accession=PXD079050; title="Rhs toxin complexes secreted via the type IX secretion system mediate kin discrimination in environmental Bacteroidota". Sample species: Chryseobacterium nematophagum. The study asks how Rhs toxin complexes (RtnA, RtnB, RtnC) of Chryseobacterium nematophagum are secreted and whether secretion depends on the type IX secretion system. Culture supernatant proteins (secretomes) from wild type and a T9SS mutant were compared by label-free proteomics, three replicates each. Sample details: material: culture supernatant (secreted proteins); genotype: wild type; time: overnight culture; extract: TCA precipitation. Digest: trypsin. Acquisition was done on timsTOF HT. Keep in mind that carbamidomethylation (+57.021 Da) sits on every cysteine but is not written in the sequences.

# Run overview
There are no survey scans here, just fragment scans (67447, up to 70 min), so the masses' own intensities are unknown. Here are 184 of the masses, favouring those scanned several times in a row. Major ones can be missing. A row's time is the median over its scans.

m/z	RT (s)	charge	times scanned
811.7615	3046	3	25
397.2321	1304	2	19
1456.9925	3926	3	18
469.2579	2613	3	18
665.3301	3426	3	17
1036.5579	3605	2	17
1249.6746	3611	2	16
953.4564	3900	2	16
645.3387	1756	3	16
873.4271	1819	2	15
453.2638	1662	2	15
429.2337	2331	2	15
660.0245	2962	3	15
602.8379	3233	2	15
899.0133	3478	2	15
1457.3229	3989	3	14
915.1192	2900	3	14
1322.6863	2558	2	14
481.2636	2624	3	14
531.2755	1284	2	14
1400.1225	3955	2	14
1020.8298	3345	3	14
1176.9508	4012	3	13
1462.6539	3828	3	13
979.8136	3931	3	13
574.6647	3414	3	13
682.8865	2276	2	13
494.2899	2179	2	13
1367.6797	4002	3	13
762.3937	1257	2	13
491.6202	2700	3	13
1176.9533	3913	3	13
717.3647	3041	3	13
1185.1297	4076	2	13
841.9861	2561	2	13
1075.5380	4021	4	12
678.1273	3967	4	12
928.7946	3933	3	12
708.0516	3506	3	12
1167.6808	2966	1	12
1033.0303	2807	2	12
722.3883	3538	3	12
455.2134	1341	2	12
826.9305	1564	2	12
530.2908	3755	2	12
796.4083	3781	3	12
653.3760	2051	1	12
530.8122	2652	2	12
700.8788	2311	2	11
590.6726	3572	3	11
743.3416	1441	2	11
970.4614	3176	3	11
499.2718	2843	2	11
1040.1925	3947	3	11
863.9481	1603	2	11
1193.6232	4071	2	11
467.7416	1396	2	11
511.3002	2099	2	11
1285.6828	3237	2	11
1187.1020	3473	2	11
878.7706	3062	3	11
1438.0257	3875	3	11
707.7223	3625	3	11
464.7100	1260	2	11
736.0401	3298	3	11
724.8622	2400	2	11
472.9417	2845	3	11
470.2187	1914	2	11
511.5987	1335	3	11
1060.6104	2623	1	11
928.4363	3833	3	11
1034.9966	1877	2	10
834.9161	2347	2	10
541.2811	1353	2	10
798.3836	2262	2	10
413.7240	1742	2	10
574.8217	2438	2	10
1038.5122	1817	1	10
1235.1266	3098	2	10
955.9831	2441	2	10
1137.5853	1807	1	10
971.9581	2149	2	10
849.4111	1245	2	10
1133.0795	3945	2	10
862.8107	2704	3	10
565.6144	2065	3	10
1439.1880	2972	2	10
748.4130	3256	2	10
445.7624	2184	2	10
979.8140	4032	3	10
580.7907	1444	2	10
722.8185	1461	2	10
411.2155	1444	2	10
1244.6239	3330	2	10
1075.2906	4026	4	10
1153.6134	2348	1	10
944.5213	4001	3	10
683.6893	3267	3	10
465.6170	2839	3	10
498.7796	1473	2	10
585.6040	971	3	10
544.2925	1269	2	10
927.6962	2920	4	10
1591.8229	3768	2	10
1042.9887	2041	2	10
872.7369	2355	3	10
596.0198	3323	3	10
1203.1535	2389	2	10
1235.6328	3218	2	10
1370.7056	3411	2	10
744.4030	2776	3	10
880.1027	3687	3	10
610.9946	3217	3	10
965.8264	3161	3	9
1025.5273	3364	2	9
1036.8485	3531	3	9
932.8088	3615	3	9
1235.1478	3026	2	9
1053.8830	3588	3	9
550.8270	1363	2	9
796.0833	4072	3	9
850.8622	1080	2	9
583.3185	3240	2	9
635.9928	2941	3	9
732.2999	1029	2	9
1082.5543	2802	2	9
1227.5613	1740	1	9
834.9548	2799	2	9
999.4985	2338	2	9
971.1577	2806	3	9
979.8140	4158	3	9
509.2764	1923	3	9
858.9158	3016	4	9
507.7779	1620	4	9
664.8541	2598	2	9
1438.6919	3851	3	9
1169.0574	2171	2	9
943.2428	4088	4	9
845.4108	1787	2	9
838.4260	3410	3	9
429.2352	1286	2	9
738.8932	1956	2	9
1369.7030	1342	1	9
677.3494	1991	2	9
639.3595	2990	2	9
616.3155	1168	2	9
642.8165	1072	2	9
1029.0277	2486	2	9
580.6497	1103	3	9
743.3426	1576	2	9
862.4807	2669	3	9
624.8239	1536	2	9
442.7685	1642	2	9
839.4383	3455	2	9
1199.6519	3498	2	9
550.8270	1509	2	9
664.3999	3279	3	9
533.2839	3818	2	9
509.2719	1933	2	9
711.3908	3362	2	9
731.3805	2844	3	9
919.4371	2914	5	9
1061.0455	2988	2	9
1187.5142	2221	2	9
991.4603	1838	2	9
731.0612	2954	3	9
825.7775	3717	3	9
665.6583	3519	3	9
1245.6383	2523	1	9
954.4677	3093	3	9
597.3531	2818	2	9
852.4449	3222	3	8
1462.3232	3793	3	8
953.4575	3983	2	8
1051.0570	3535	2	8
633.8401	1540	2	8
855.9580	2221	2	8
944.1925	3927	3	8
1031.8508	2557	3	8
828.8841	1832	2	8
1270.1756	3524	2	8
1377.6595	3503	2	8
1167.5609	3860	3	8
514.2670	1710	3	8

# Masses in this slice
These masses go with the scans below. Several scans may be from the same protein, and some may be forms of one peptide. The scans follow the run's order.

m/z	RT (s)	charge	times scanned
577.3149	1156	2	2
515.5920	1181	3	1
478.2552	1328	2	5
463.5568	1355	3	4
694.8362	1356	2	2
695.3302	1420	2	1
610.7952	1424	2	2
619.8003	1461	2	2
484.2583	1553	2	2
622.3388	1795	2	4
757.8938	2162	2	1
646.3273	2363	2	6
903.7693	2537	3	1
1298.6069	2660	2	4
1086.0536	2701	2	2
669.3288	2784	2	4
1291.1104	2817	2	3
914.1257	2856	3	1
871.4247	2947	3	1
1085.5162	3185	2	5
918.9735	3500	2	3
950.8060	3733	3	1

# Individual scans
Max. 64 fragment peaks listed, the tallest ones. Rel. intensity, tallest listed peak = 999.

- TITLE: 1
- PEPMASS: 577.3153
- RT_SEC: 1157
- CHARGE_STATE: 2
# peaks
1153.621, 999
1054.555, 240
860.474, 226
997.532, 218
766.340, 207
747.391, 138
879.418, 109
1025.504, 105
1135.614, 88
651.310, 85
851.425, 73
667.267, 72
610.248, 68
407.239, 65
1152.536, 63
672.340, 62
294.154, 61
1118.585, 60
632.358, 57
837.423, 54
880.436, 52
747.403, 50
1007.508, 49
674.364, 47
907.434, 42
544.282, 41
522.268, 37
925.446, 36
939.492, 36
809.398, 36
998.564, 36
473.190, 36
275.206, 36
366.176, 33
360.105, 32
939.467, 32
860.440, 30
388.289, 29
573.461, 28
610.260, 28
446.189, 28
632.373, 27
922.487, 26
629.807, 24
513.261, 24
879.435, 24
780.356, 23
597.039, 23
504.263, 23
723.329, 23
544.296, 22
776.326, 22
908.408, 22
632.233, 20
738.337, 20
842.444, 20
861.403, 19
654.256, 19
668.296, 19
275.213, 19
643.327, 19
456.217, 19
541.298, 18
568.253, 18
Peptide call: VGHIDEDLKK
Match confidence: very high
What each peak is:
* 275.206 = y2
* 294.154 = b3
* 360.105 = internal-DED
* 366.176 = internal-HID
* 388.289 = y3
* 407.239 = b4
* 473.190 = internal-IDED
* 504.263 = b9 2+
* 522.268 = b5
* 632.358 = y5
* 651.310 = b6
* 738.337 = a7
* 747.391 = y6
* 766.340 = b7
* 851.425 = a8
* 860.474 = y7
* 861.403 = b8-H2O
* 879.418 = b8
* 997.532 = y8
* 1007.508 = b9
* 1054.555 = y9
* 1153.621 = precursor

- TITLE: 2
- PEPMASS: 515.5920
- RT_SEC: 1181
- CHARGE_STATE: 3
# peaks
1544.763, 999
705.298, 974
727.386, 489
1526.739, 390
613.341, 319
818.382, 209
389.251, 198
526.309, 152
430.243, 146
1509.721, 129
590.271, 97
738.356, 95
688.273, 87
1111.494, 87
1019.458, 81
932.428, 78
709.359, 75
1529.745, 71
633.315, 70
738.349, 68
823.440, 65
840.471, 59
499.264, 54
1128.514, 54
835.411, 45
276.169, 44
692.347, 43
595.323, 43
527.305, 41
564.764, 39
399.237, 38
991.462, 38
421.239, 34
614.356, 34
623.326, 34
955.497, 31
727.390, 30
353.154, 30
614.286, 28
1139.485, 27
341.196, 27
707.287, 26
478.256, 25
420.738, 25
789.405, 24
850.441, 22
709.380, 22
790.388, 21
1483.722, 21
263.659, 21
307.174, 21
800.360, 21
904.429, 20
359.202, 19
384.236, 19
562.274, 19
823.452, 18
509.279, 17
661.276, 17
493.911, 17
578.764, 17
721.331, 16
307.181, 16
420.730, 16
Peptide call: RTTACDINSHITR
Match confidence: very high
What each peak is:
* 263.659 = y4 2+
* 276.169 = y2
* 307.174 = y5 2+
* 341.196 = b3-H2O
* 353.154 = b6 2+
* 359.202 = b3
* 389.251 = y3
* 420.738 = y7 2+
* 430.243 = b4
* 478.256 = y8 2+
* 509.279 = y4-NH3
* 526.309 = y4
* 562.274 = a5
* 578.764 = b10 2+
* 590.271 = b5
* 613.341 = y5
* 688.273 = b6-NH3
* 705.298 = b6
* 709.380 = y6-H2O
* 727.386 = y6
* 790.388 = a7
* 818.382 = b7
* 823.440 = y7-NH3
* 840.471 = y7
* 904.429 = a8
* 932.428 = b8
* 955.497 = y8
* 991.462 = a9
* 1019.458 = b9
* 1139.485 = b10-NH3
* 1544.763 = precursor

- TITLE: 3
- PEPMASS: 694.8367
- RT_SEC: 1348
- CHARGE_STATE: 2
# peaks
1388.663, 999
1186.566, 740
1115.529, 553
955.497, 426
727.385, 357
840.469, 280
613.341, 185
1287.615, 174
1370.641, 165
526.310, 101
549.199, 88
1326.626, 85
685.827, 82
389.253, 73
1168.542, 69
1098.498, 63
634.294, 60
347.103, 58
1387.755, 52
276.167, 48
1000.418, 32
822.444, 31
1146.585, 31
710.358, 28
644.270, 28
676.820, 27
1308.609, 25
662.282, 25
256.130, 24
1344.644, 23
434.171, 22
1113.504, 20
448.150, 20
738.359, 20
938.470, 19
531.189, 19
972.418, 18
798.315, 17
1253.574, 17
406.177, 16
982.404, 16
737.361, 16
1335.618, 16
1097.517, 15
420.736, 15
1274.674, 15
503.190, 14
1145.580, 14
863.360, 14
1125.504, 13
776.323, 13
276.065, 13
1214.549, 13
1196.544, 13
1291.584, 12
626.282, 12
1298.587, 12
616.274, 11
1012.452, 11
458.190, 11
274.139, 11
Against scan 2, the neutral mass is about 156.10 Da lighter. Shared peaks include scan 2's y2, y3, y4, y5, y6, y7, y7 2+ and y8. Shifted by that mass: scan 2's b5 to 434.171 (b4 here), b6 to 549.199 (b5 here), b7 to 662.282 (b6 here), b8 to 776.323 (b7 here), b9 to 863.360 (b8 here).
Peptide call: TTACDINSHITR
Match confidence: very high
What each peak is:
* 256.130 = b3-H2O
* 274.139 = b3
* 276.065 = internal-CD
* 276.167 = y2
* 347.103 = internal-ACD
* 389.253 = y3
* 406.177 = a4
* 420.736 = y7 2+
* 434.171 = b4
* 448.150 = internal-TACD
* 503.190 = internal-CDIN
* 526.310 = y4
* 531.189 = b5-H2O
* 549.199 = b5
* 613.341 = y5
* 644.270 = b6-H2O
* 662.282 = b6
* 685.827 = precursor-H2O 2+
* 710.358 = y6-NH3
* 727.385 = y6
* 776.323 = b7
* 840.469 = y7
* 863.360 = b8
* 938.470 = y8-NH3
* 955.497 = y8
* 972.418 = a9
* 982.404 = b9-H2O
* 1000.418 = b9
* 1097.517 = y9-H2O
* 1098.498 = y9-NH3
* 1113.504 = b10
* 1115.529 = y9
* 1186.566 = y10
* 1196.544 = b11-H2O
* 1214.549 = b11
* 1287.615 = y11
* 1388.663 = precursor

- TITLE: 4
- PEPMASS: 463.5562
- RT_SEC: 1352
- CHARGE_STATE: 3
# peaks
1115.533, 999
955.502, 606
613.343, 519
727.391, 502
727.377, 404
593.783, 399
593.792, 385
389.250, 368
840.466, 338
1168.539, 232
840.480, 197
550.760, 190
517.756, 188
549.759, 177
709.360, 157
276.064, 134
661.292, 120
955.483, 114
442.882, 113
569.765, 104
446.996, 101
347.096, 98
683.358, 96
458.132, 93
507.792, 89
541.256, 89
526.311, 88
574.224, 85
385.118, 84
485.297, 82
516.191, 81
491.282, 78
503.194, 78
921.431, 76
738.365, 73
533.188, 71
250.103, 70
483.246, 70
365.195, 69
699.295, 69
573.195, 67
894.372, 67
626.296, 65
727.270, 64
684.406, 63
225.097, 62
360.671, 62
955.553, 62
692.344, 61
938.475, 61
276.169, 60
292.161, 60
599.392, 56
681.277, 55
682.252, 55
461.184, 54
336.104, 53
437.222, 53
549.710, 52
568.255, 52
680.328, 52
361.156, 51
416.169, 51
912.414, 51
The same neutral mass as scan 3, at another charge and at about the same time. Recurring here: that scan's y2, y3, y4, y5, y6, y7, y8 and y9.
Peptide call: TTACDINSHITR
Match confidence: very high
What each peak is:
* 225.097 = internal-SH
* 276.064 = internal-CD
* 276.169 = y2
* 389.250 = y3
* 503.194 = internal-CDIN
* 526.311 = y4
* 549.759 = y9-NH3 2+
* 593.783 = y10 2+
* 613.343 = y5
* 709.360 = y6-H2O
* 727.391 = y6
* 840.466 = y7
* 938.475 = y8-NH3
* 955.502 = y8
* 1115.533 = y9
* 1168.539 = y10-H2O

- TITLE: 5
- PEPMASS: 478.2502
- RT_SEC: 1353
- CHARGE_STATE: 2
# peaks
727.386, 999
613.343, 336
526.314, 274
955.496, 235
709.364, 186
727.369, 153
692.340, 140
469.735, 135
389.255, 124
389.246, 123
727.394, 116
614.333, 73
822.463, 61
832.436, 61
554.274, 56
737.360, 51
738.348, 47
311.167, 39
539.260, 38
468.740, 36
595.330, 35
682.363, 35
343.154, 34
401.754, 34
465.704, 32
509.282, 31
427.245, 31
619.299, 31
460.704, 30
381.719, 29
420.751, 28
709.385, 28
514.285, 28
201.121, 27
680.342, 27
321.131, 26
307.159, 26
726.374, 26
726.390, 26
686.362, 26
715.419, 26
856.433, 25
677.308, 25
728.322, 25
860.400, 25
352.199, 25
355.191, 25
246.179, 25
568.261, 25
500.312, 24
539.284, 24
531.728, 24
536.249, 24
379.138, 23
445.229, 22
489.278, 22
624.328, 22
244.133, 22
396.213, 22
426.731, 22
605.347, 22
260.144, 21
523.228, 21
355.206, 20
Relative to scan 4, the neutral mass is about 433.16 Da lighter. Recurring here: that scan's y3, y4, y5 and y6.
Peptide call: DINSHITR
Match confidence: very high
What each peak is:
* 201.121 = a2
* 352.199 = internal-HIT
* 355.191 = y6-H2O 2+
* 389.255 = y3
* 469.735 = precursor-NH3 2+
* 509.282 = y4-NH3
* 526.314 = y4
* 595.330 = y5-H2O
* 613.343 = y5
* 680.342 = b6
* 709.385 = y6-H2O
* 727.386 = y6
* 822.463 = y7-H2O

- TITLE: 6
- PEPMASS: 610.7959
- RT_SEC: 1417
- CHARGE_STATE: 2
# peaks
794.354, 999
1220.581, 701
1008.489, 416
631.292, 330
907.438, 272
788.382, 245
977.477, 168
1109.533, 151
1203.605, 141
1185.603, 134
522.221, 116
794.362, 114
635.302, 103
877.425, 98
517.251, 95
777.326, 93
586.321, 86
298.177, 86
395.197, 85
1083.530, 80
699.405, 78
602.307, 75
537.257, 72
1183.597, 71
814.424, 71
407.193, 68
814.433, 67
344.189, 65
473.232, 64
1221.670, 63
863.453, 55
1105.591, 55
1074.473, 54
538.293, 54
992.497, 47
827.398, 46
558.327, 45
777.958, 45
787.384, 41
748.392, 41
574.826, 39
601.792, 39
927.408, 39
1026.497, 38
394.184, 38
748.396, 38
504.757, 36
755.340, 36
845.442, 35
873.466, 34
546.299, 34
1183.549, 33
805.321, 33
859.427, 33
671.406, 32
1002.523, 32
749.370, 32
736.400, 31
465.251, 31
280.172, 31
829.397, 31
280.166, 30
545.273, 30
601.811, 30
Peptide call: HGAQSFGAGNFK
Match confidence: high
What each peak is:
* 394.184 = b4
* 407.193 = b9 2+
* 465.251 = y4
* 504.757 = y10-H2O 2+
* 601.792 = precursor-H2O 2+
* 827.398 = y8
* 927.408 = b10
* 1008.489 = y10-H2O
* 1026.497 = y10
* 1074.473 = b11
* 1083.530 = y11
* 1220.581 = precursor

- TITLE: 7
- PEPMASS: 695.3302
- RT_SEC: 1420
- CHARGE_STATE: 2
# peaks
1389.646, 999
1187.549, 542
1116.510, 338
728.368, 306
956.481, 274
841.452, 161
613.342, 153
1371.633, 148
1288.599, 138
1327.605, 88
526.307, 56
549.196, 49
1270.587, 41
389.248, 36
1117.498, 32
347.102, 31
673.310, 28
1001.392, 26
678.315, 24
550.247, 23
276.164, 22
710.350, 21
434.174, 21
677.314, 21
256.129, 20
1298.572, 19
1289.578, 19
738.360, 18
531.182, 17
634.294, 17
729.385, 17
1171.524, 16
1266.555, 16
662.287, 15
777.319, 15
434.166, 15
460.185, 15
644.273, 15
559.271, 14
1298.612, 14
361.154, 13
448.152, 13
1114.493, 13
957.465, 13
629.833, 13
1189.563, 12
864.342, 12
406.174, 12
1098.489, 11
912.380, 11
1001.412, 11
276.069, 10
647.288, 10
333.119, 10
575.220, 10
Compared with scan 3, this peptide measures about 0.99 Da heavier. Shared peaks include that scan's b4, b5, b6, y2, y3, y4 and y5. Moved by the same mass: scan 3's b7 to 777.319, b8 to 864.342, b9 to 1001.392, b10 to 1114.493, y6 to 728.368.
Peptide call: TTACDIN(+0.98)SHITR
Match confidence: very high
What each peak is:
* 256.129 = b3-H2O
* 276.164 = y2
* 347.102 = internal-ACD
* 389.248 = y3
* 406.174 = a4
* 434.174 = b4
* 448.152 = internal-TACD
* 460.185 = internal-ACDI
* 526.307 = y4
* 531.182 = b5-H2O
* 549.196 = b5
* 550.247 = y9-NH3 2+
* 613.342 = y5
* 644.273 = b6-H2O
* 662.287 = b6
* 710.350 = y6-H2O
* 728.368 = y6
* 777.319 = b7
* 841.452 = y7
* 864.342 = b8
* 956.481 = y8
* 1001.392 = b9
* 1098.489 = y9-H2O
* 1114.493 = b10
* 1116.510 = y9
* 1187.549 = y10
* 1270.587 = y11-H2O
* 1288.599 = y11
* 1389.646 = precursor

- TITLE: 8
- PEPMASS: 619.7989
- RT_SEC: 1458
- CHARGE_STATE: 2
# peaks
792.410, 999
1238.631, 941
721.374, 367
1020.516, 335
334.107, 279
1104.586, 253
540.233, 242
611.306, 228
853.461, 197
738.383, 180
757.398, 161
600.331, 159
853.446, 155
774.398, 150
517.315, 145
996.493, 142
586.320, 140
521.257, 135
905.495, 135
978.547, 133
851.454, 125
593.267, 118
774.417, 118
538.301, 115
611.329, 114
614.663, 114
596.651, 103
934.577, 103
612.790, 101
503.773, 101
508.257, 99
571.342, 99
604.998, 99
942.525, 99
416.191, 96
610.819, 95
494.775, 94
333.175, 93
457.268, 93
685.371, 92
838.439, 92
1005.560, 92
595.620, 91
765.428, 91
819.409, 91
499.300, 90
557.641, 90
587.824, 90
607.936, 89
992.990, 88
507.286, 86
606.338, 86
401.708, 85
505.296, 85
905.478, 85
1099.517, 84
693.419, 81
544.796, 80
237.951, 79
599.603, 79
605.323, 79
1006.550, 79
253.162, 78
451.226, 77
Peptide call: AM(+15.99)DIATVTSGEK
Match confidence: very high
What each peak is:
* 333.175 = y3
* 334.107 = b3
* 521.257 = y5
* 721.374 = y7
* 774.398 = y8-H2O
* 792.410 = y8
* 905.495 = y9
* 1020.516 = y10

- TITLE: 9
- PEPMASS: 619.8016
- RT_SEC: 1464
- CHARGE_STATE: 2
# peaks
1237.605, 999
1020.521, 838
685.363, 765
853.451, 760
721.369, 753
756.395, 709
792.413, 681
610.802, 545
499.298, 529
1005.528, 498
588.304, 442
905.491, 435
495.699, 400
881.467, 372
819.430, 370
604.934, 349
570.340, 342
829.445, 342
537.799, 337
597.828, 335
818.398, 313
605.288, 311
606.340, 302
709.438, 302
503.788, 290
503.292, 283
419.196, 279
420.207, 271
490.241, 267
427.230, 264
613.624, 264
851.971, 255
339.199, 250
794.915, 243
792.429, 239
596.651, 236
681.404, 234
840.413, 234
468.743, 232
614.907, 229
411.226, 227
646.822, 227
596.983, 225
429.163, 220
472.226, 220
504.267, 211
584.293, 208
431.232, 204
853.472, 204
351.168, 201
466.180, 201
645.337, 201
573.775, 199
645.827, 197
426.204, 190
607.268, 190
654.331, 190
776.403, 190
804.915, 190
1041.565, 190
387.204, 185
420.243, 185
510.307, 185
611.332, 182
Same precursor as scan 8 and at about the same time. The peaks in common include that scan's y7, y8, y9 and y10.
Peptide call: AM(+15.99)DIATVTSGEK
Match confidence: very high
What each peak is:
* 420.207 = y4
* 584.293 = y11 2+
* 610.802 = precursor-H2O 2+
* 721.369 = y7
* 792.413 = y8
* 905.491 = y9
* 1020.521 = y10

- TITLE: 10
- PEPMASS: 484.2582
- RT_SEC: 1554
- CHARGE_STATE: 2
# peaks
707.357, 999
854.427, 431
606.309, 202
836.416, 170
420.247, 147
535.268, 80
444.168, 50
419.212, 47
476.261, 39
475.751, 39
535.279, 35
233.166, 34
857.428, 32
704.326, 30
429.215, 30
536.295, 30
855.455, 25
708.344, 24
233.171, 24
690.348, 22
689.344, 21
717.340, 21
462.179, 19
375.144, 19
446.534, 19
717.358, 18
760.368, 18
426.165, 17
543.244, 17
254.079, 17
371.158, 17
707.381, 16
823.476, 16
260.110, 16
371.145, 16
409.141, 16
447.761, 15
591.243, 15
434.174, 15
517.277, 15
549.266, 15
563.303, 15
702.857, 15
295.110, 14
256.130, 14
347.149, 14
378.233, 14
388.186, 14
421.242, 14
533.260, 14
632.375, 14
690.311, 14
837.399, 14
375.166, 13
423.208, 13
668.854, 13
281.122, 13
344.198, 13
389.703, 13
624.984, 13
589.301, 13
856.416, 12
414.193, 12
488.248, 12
Peptide call: IFTADSSVK
Match confidence: very high
What each peak is:
* 233.166 = a2
* 344.198 = b3-H2O
* 420.247 = y4
* 475.751 = precursor-NH3 2+
* 535.268 = y5
* 606.309 = y6
* 689.344 = y7-H2O
* 704.326 = b7-H2O
* 707.357 = y7
* 836.416 = y8-H2O
* 837.399 = y8-NH3
* 854.427 = y8

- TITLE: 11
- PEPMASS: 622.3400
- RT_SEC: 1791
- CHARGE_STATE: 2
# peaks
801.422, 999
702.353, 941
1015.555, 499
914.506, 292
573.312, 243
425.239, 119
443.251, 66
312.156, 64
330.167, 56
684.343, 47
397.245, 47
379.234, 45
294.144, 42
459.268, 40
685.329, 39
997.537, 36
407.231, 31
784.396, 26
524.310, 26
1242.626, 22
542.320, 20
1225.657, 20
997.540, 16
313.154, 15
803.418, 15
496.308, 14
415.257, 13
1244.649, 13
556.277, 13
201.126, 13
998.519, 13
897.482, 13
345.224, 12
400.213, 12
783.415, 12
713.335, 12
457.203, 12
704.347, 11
Peptide call: EVTLVENNVAR
Match confidence: very high
What each peak is:
* 201.126 = a2
* 312.156 = b3-H2O
* 330.167 = b3
* 345.224 = y3
* 415.257 = a4
* 425.239 = b4-H2O
* 443.251 = b4
* 457.203 = internal-VENN
* 459.268 = y4
* 524.310 = b5-H2O
* 542.320 = b5
* 573.312 = y5
* 684.343 = y6-H2O
* 685.329 = y6-NH3
* 702.353 = y6
* 783.415 = y7-H2O
* 784.396 = y7-NH3
* 801.422 = y7
* 897.482 = y8-NH3
* 914.506 = y8
* 997.540 = y9-H2O
* 998.519 = b9
* 1015.555 = y9

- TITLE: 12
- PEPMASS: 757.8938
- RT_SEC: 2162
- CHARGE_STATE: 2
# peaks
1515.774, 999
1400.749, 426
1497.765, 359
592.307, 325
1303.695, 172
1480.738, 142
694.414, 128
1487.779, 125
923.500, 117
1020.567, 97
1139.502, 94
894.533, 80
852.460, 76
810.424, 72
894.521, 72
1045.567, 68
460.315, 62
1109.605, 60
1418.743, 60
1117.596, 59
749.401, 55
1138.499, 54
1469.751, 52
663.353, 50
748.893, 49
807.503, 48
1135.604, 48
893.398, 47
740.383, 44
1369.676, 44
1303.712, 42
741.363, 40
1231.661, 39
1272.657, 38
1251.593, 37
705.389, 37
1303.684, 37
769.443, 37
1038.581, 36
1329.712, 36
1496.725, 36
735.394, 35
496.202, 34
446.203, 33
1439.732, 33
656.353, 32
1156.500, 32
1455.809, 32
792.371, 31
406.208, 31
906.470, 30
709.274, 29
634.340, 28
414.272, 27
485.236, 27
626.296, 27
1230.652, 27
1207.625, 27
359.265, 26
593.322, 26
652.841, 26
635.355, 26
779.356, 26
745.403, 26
Peptide call: KNYSGIFIPGYQK
Match confidence: high
What each peak is:
* 406.208 = b3
* 446.203 = internal-PGYQ
* 592.307 = y5
* 635.355 = a6
* 663.353 = b6
* 705.389 = y6
* 748.893 = precursor-H2O 2+
* 749.401 = precursor-NH3 2+
* 810.424 = b7
* 852.460 = y7
* 906.470 = b8-NH3
* 923.500 = b8
* 1020.567 = b9
* 1109.605 = y10
* 1272.657 = y11
* 1369.676 = y12-NH3

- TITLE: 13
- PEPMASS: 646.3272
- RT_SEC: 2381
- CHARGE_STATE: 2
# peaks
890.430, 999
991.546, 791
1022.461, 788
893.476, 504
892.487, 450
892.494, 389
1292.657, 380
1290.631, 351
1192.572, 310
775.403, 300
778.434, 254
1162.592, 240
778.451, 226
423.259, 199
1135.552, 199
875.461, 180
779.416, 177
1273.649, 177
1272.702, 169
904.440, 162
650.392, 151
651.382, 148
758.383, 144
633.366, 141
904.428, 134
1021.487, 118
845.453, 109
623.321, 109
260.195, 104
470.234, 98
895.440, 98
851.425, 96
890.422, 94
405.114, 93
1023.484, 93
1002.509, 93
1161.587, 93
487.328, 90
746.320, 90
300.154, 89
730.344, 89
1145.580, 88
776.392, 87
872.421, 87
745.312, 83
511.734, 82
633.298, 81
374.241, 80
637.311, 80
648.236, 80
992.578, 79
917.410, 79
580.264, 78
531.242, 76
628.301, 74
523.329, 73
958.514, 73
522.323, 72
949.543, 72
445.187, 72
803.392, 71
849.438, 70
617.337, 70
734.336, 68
Peptide call: EGNVNQQVYLK
Match confidence: high
What each peak is:
* 260.195 = y2
* 423.259 = y3
* 470.234 = internal-VNQQ
* 522.323 = y4
* 633.366 = y5-NH3
* 650.392 = y5
* 778.451 = y6
* 875.461 = y7-NH3
* 892.487 = y7
* 991.546 = y8
* 1145.580 = b10

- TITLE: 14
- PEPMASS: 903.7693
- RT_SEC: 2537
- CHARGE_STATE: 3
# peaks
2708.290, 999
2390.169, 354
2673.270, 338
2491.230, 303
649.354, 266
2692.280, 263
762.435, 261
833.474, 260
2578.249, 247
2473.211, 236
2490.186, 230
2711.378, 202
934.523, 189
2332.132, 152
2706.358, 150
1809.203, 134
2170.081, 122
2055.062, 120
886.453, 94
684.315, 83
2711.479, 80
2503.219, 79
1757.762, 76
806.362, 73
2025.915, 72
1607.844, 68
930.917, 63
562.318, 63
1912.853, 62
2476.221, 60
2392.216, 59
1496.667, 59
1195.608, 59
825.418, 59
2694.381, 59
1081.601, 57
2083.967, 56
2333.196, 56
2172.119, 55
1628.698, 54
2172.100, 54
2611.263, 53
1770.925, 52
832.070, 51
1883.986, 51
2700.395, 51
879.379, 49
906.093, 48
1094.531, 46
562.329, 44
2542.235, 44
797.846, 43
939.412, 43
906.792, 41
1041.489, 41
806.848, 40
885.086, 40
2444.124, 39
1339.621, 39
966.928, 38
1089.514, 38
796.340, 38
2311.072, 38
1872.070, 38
Peptide call: MSTGYDGNIYATSNAGNQFLQ(+0.98)ISKK
Match confidence: very low
Next best: MSTGYDGNIYATSNAGNQ(+0.98)FLQISKK (very low); MSTGYDGNIYATSN(+0.98)AGNQFLQISKK (very low); MSTGYDGNIYATSNAGN(+0.98)QFLQISKK (very low)
What each peak is (top candidate):
* 1607.844 = y15
* 1770.925 = y16
* 1883.986 = y17
* 2055.062 = y19
* 2170.081 = y20
* 2390.169 = y22
* 2473.211 = y23-H2O
* 2491.230 = y23
* 2578.249 = y24

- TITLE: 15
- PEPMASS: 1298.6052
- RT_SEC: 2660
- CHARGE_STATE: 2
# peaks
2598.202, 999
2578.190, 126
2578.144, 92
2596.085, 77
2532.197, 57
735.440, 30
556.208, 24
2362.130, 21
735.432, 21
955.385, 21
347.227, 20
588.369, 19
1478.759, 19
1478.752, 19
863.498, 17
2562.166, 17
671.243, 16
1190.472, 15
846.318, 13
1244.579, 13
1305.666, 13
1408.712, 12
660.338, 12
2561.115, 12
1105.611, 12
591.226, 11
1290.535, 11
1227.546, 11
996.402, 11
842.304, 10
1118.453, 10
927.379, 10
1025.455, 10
Peptide call: M(+15.99)STGYDGNIYATSNAGNQFLQISK
Match confidence: high
What each peak is:
* 347.227 = y3
* 556.208 = b5
* 588.369 = y5
* 671.243 = b6
* 735.440 = y6
* 842.304 = b8
* 863.498 = y7
* 955.385 = b9
* 1105.611 = y10
* 1118.453 = b10
* 1290.535 = b12
* 1478.759 = y14
* 2362.130 = y22

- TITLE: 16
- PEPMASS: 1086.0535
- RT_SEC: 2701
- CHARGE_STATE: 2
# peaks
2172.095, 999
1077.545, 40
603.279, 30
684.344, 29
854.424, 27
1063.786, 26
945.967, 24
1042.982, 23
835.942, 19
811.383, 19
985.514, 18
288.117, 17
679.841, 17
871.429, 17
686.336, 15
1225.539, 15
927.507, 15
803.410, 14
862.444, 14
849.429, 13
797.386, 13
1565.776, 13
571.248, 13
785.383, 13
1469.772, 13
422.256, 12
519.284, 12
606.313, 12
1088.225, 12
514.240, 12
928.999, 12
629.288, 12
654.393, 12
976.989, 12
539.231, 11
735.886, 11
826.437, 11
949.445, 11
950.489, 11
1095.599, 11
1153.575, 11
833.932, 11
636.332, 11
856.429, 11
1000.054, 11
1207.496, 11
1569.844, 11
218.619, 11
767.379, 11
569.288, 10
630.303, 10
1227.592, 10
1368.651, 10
Peptide call: AMDIATVTSGEKIFTADSSVK
Match confidence: high
What each peak is:
* 603.279 = b6
* 606.313 = y6
* 684.344 = b7-H2O
* 785.383 = b8-H2O
* 803.410 = b8
* 826.437 = y16-H2O 2+
* 854.424 = y8
* 862.444 = y17-NH3 2+
* 927.507 = y18 2+
* 950.489 = y9-NH3
* 1077.545 = precursor-NH3 2+
* 1095.599 = y10
* 1469.772 = y14
* 1565.776 = b15

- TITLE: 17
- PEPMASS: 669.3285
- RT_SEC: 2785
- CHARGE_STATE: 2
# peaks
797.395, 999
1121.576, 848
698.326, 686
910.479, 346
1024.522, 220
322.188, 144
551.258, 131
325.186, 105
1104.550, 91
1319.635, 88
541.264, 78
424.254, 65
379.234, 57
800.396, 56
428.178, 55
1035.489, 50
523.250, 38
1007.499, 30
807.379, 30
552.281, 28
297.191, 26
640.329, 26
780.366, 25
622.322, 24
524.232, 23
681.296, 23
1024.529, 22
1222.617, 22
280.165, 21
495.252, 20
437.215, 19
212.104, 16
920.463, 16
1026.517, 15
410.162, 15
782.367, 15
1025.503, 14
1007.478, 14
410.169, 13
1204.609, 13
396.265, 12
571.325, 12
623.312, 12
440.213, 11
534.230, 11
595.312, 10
Peptide call: DTPNIVFNDFR
Match confidence: very high
What each peak is:
* 212.104 = internal-PN
* 322.188 = y2
* 325.186 = internal-PNI
* 410.169 = b4-H2O
* 424.254 = internal-PNIV
* 428.178 = b4
* 437.215 = y3
* 523.250 = b5-H2O
* 524.232 = b5-NH3
* 534.230 = y4-NH3
* 541.264 = b5
* 551.258 = y4
* 552.281 = y9-H2O 2+
* 571.325 = internal-PNIVF
* 622.322 = b6-H2O
* 640.329 = b6
* 681.296 = y5-NH3
* 698.326 = y5
* 780.366 = y6-NH3
* 797.395 = y6
* 910.479 = y7
* 1007.499 = y8-NH3
* 1024.522 = y8
* 1104.550 = y9-NH3
* 1121.576 = y9
* 1204.609 = y10-H2O
* 1222.617 = y10

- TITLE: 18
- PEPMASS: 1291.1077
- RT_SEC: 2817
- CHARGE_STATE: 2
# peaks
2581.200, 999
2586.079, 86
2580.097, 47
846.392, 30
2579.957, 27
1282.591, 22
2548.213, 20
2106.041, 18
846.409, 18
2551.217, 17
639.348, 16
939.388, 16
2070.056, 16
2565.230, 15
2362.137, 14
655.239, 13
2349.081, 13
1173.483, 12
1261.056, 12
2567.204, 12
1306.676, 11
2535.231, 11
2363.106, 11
Peptide call: MSTGYDGNIYATSNAGNQFLQISK isolated at M+1
Match confidence: low
What each peak is:
* 655.239 = b6
* 939.388 = b9
* 1173.483 = b11
* 1306.676 = y12
* 2362.137 = y22

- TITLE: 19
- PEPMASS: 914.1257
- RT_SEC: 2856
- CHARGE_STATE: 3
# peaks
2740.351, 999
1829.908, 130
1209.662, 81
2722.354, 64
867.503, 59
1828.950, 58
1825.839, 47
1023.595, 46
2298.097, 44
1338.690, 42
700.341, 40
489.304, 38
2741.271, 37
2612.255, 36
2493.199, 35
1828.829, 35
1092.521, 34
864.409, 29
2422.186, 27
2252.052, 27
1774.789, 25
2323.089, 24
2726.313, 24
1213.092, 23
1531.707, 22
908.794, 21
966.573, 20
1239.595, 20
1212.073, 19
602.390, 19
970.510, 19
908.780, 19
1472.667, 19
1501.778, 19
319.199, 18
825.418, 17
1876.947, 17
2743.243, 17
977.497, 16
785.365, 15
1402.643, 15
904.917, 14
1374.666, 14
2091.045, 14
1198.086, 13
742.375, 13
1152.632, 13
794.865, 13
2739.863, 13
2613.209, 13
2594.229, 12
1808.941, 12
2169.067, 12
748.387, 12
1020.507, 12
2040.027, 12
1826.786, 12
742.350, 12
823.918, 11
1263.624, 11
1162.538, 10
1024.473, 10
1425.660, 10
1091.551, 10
Peptide call: KSQVEEYLDFYEGEGVQHIAVATK
Match confidence: very high
What each peak is:
* 319.199 = y3
* 489.304 = y5
* 602.390 = y6
* 742.375 = y14-H2O 2+
* 794.865 = b13 2+
* 864.409 = b7
* 867.503 = y8
* 966.573 = y9
* 977.497 = b8
* 1020.507 = y18 2+
* 1023.595 = y10
* 1092.521 = b9
* 1152.632 = y11
* 1209.662 = y12
* 1239.595 = b10
* 1338.690 = y13
* 1374.666 = a11
* 1402.643 = b11
* 1501.778 = y14
* 1531.707 = b12
* 1774.789 = b15
* 1876.947 = y17
* 2040.027 = y18
* 2169.067 = y19
* 2252.052 = b19
* 2298.097 = y20
* 2323.089 = b20
* 2422.186 = b21
* 2493.199 = b22
* 2594.229 = b23
* 2612.255 = y23
* 2740.351 = precursor

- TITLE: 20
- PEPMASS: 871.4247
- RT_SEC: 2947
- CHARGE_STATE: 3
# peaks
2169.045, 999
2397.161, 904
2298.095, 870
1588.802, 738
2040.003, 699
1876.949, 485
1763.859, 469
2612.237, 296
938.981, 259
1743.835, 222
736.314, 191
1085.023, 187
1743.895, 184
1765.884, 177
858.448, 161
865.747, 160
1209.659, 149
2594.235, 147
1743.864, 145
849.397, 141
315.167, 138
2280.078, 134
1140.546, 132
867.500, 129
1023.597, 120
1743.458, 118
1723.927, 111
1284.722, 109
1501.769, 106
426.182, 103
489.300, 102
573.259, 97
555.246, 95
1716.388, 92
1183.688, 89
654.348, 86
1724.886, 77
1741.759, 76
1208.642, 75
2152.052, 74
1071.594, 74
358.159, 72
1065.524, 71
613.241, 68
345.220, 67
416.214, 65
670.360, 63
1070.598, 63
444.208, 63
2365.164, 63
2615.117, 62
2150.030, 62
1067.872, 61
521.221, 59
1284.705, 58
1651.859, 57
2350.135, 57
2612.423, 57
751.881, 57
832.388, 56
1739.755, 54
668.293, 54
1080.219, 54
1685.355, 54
Relative to scan 19, the neutral mass is about 128.10 Da lighter. Recurring here: scan 19's y8, y10, y12, y14, y17, y18, y19 and y20. Shifted by that mass: scan 19's b7 to 736.314 (b6 here), b8 to 849.397 (b7 here).
Peptide call: SQVEEYLDFYEGEGVQHIAVATK
Match confidence: very high
What each peak is:
* 315.167 = b3
* 358.159 = internal-VEE
* 416.214 = a4
* 444.208 = b4
* 489.300 = y5
* 521.221 = internal-VEEY
* 555.246 = b5-H2O
* 573.259 = b5
* 736.314 = b6
* 849.397 = b7
* 865.747 = precursor-NH3 3+
* 867.500 = y8
* 938.981 = y17 2+
* 1023.597 = y10
* 1085.023 = y19 2+
* 1140.546 = y20-H2O 2+
* 1209.659 = y12
* 1501.769 = y14
* 1763.859 = y16
* 1876.949 = y17
* 2040.003 = y18
* 2152.052 = y19-NH3
* 2169.045 = y19
* 2280.078 = y20-H2O
* 2298.095 = y20
* 2397.161 = y21
* 2612.237 = precursor

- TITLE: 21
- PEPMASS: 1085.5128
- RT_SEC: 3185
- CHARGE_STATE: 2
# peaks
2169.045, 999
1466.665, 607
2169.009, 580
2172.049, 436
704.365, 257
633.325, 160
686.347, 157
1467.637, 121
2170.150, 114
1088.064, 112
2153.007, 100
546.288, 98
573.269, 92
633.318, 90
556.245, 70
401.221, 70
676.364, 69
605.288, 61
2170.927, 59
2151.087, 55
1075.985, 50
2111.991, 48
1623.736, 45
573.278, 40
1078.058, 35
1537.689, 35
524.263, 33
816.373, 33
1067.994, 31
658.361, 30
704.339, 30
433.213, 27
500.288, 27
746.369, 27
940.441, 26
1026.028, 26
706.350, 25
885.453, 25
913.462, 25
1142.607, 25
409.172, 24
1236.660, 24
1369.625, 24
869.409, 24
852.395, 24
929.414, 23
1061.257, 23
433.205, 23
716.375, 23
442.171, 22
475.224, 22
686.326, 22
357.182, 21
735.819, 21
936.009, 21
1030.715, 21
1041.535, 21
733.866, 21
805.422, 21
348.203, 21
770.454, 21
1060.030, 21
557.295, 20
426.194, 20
Peptide call: GVEFLSAPPEAYYDMVPER
Match confidence: high
What each peak is:
* 401.221 = y3
* 433.205 = b4
* 500.288 = y4
* 546.288 = b5
* 633.325 = b6
* 676.364 = a7
* 686.347 = b7-H2O
* 704.365 = b7
* 869.409 = y15 2+
* 1369.625 = y11
* 1466.665 = y12
* 1537.689 = y13

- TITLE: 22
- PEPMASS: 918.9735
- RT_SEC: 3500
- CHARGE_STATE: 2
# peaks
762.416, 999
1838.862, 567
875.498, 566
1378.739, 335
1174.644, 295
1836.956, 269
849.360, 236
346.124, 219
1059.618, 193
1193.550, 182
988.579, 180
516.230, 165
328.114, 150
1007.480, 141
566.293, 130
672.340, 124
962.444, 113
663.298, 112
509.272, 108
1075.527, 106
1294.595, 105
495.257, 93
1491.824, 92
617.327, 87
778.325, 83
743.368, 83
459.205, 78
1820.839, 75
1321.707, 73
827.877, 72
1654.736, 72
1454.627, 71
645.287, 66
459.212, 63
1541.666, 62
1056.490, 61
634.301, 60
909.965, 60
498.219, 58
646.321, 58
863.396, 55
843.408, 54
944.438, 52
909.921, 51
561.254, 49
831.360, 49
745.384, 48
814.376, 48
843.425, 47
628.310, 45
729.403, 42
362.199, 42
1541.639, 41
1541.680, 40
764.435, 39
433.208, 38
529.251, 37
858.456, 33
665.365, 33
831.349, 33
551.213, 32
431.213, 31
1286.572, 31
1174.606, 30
Peptide call: CNAIGFSGADGNLITAKK
Match confidence: low
What each peak is:
* 328.114 = b3-H2O
* 346.124 = b3
* 459.205 = b4
* 498.219 = b5-H2O
* 516.230 = b5
* 645.287 = b6-H2O
* 663.298 = b6
* 909.965 = precursor-H2O 2+
* 1174.644 = y12
* 1321.707 = y13
* 1378.739 = y14
* 1491.824 = y15
Another precursor seems to contribute: DTEIGFNAILPVAANYK/2 at m/z 918.48, with b4 459.212, y4 495.257, y5 566.293, y6 665.365, y7 762.416, y8 875.498, y10 1059.618

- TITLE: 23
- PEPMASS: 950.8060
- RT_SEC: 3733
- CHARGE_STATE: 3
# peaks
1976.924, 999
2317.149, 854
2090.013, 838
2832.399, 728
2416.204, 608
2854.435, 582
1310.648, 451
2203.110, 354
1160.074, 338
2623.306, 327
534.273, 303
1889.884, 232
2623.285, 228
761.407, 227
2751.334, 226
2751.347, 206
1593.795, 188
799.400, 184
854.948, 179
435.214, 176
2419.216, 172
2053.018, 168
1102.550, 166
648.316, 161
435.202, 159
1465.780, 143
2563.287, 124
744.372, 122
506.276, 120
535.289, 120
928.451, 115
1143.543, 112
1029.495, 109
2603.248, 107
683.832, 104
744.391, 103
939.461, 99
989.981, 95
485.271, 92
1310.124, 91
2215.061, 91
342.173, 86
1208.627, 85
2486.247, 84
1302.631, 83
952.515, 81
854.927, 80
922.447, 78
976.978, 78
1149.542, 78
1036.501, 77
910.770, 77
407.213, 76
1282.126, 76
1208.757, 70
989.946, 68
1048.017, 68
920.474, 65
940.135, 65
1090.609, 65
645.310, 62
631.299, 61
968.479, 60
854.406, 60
Peptide call: VMGFVNILSFDDKQINTEYSALMSK
Match confidence: very high
What each peak is:
* 407.213 = a4
* 435.202 = b4
* 485.271 = internal-DKQI
* 506.276 = a5
* 534.273 = b5
* 631.299 = b6-NH3
* 648.316 = b6
* 683.832 = y12-H2O 2+
* 744.372 = b7-NH3
* 761.407 = b7
* 799.400 = y7
* 928.451 = y8
* 1029.495 = y9
* 1036.501 = y18-H2O 2+
* 1143.543 = y10
* 1208.627 = y21 2+
* 1282.126 = y22 2+
* 1310.648 = y23 2+
* 1889.884 = y16
* 1976.924 = y17
* 2090.013 = y18
* 2203.110 = y19
* 2215.061 = b19
* 2317.149 = y20
* 2416.204 = y21
* 2486.247 = b22
* 2563.287 = y22
* 2603.248 = y23-NH3
* 2751.334 = y24

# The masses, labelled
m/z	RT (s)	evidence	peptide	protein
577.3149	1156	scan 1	VGHIDEDLKK	hppD
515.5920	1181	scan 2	RTTACDINSHITR	T9SS C-terminal target domain-containing protein (A0A3M7LGI3)
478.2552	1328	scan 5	DINSHITR	T9SS C-terminal target domain-containing protein (A0A3M7LGI3)
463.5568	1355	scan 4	TTACDINSHITR	T9SS C-terminal target domain-containing protein (A0A3M7LGI3)
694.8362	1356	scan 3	TTACDINSHITR	T9SS C-terminal target domain-containing protein (A0A3M7LGI3)
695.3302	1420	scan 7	TTACDIN(+0.98)SHITR	T9SS C-terminal target domain-containing protein (A0A3M7LGI3)
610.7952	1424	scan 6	HGAQSFGAGNFK	hppD
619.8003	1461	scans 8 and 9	AM(+15.99)DIATVTSGEK	T9SS C-terminal target domain-containing protein (A0A3M7LGI3)
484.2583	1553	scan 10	IFTADSSVK	T9SS C-terminal target domain-containing protein (A0A3M7LGI3)
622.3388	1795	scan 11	EVTLVENNVAR	T9SS C-terminal target domain-containing protein (A0A3M7LGI3)
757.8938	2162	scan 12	KNYSGIFIPGYQK	hppD
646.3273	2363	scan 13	EGNVNQQVYLK	a variant or close relative of T9SS C-terminal target domain-containing protein (A0A3M7LGI3)
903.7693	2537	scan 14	MSTGYDGNIYATSNAGNQFLQ(+0.98)ISKK (only a guess)	T9SS C-terminal target domain-containing protein (A0A3M7LGI3), if the peptide is right
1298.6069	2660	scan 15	M(+15.99)STGYDGNIYATSNAGNQFLQISK	T9SS C-terminal target domain-containing protein (A0A3M7LGI3)
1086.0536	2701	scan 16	AMDIATVTSGEKIFTADSSVK	T9SS C-terminal target domain-containing protein (A0A3M7LGI3)
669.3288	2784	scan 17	DTPNIVFNDFR	T9SS C-terminal target domain-containing protein (A0A3M7LGI3)
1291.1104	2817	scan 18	MSTGYDGNIYATSNAGNQFLQISK isolated at M+1 (uncertain)	T9SS C-terminal target domain-containing protein (A0A3M7LGI3), if the peptide is right
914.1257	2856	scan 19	KSQVEEYLDFYEGEGVQHIAVATK	hppD
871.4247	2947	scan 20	SQVEEYLDFYEGEGVQHIAVATK	hppD
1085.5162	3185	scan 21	GVEFLSAPPEAYYDMVPER	hppD
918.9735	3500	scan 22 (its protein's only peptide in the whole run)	CNAIGFSGADGNLITAKK (uncertain)	argB, if the peptide is right (rests on one peptide)
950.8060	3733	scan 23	VMGFVNILSFDDKQINTEYSALMSK	hppD

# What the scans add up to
- Scans 1, 6, 12, 19, 20, 21 and 23: 7 peptides of 4-hydroxyphenylpyruvate dioxygenase (hppD, A0A3M7LBI0). These scans cover residues 152-164, 201-225, 247-270, 283-311 and 349-360 of its 376 residues.
- Scans 2, 3, 4, 5, 7, 8, 9, 10, 11, 13, 15, 16 and 17: 10 peptides of T9SS C-terminal target domain-containing protein (D1632_00030, A0A3M7LGI3) or of its close relatives. Scans 14 and 18 may belong here too.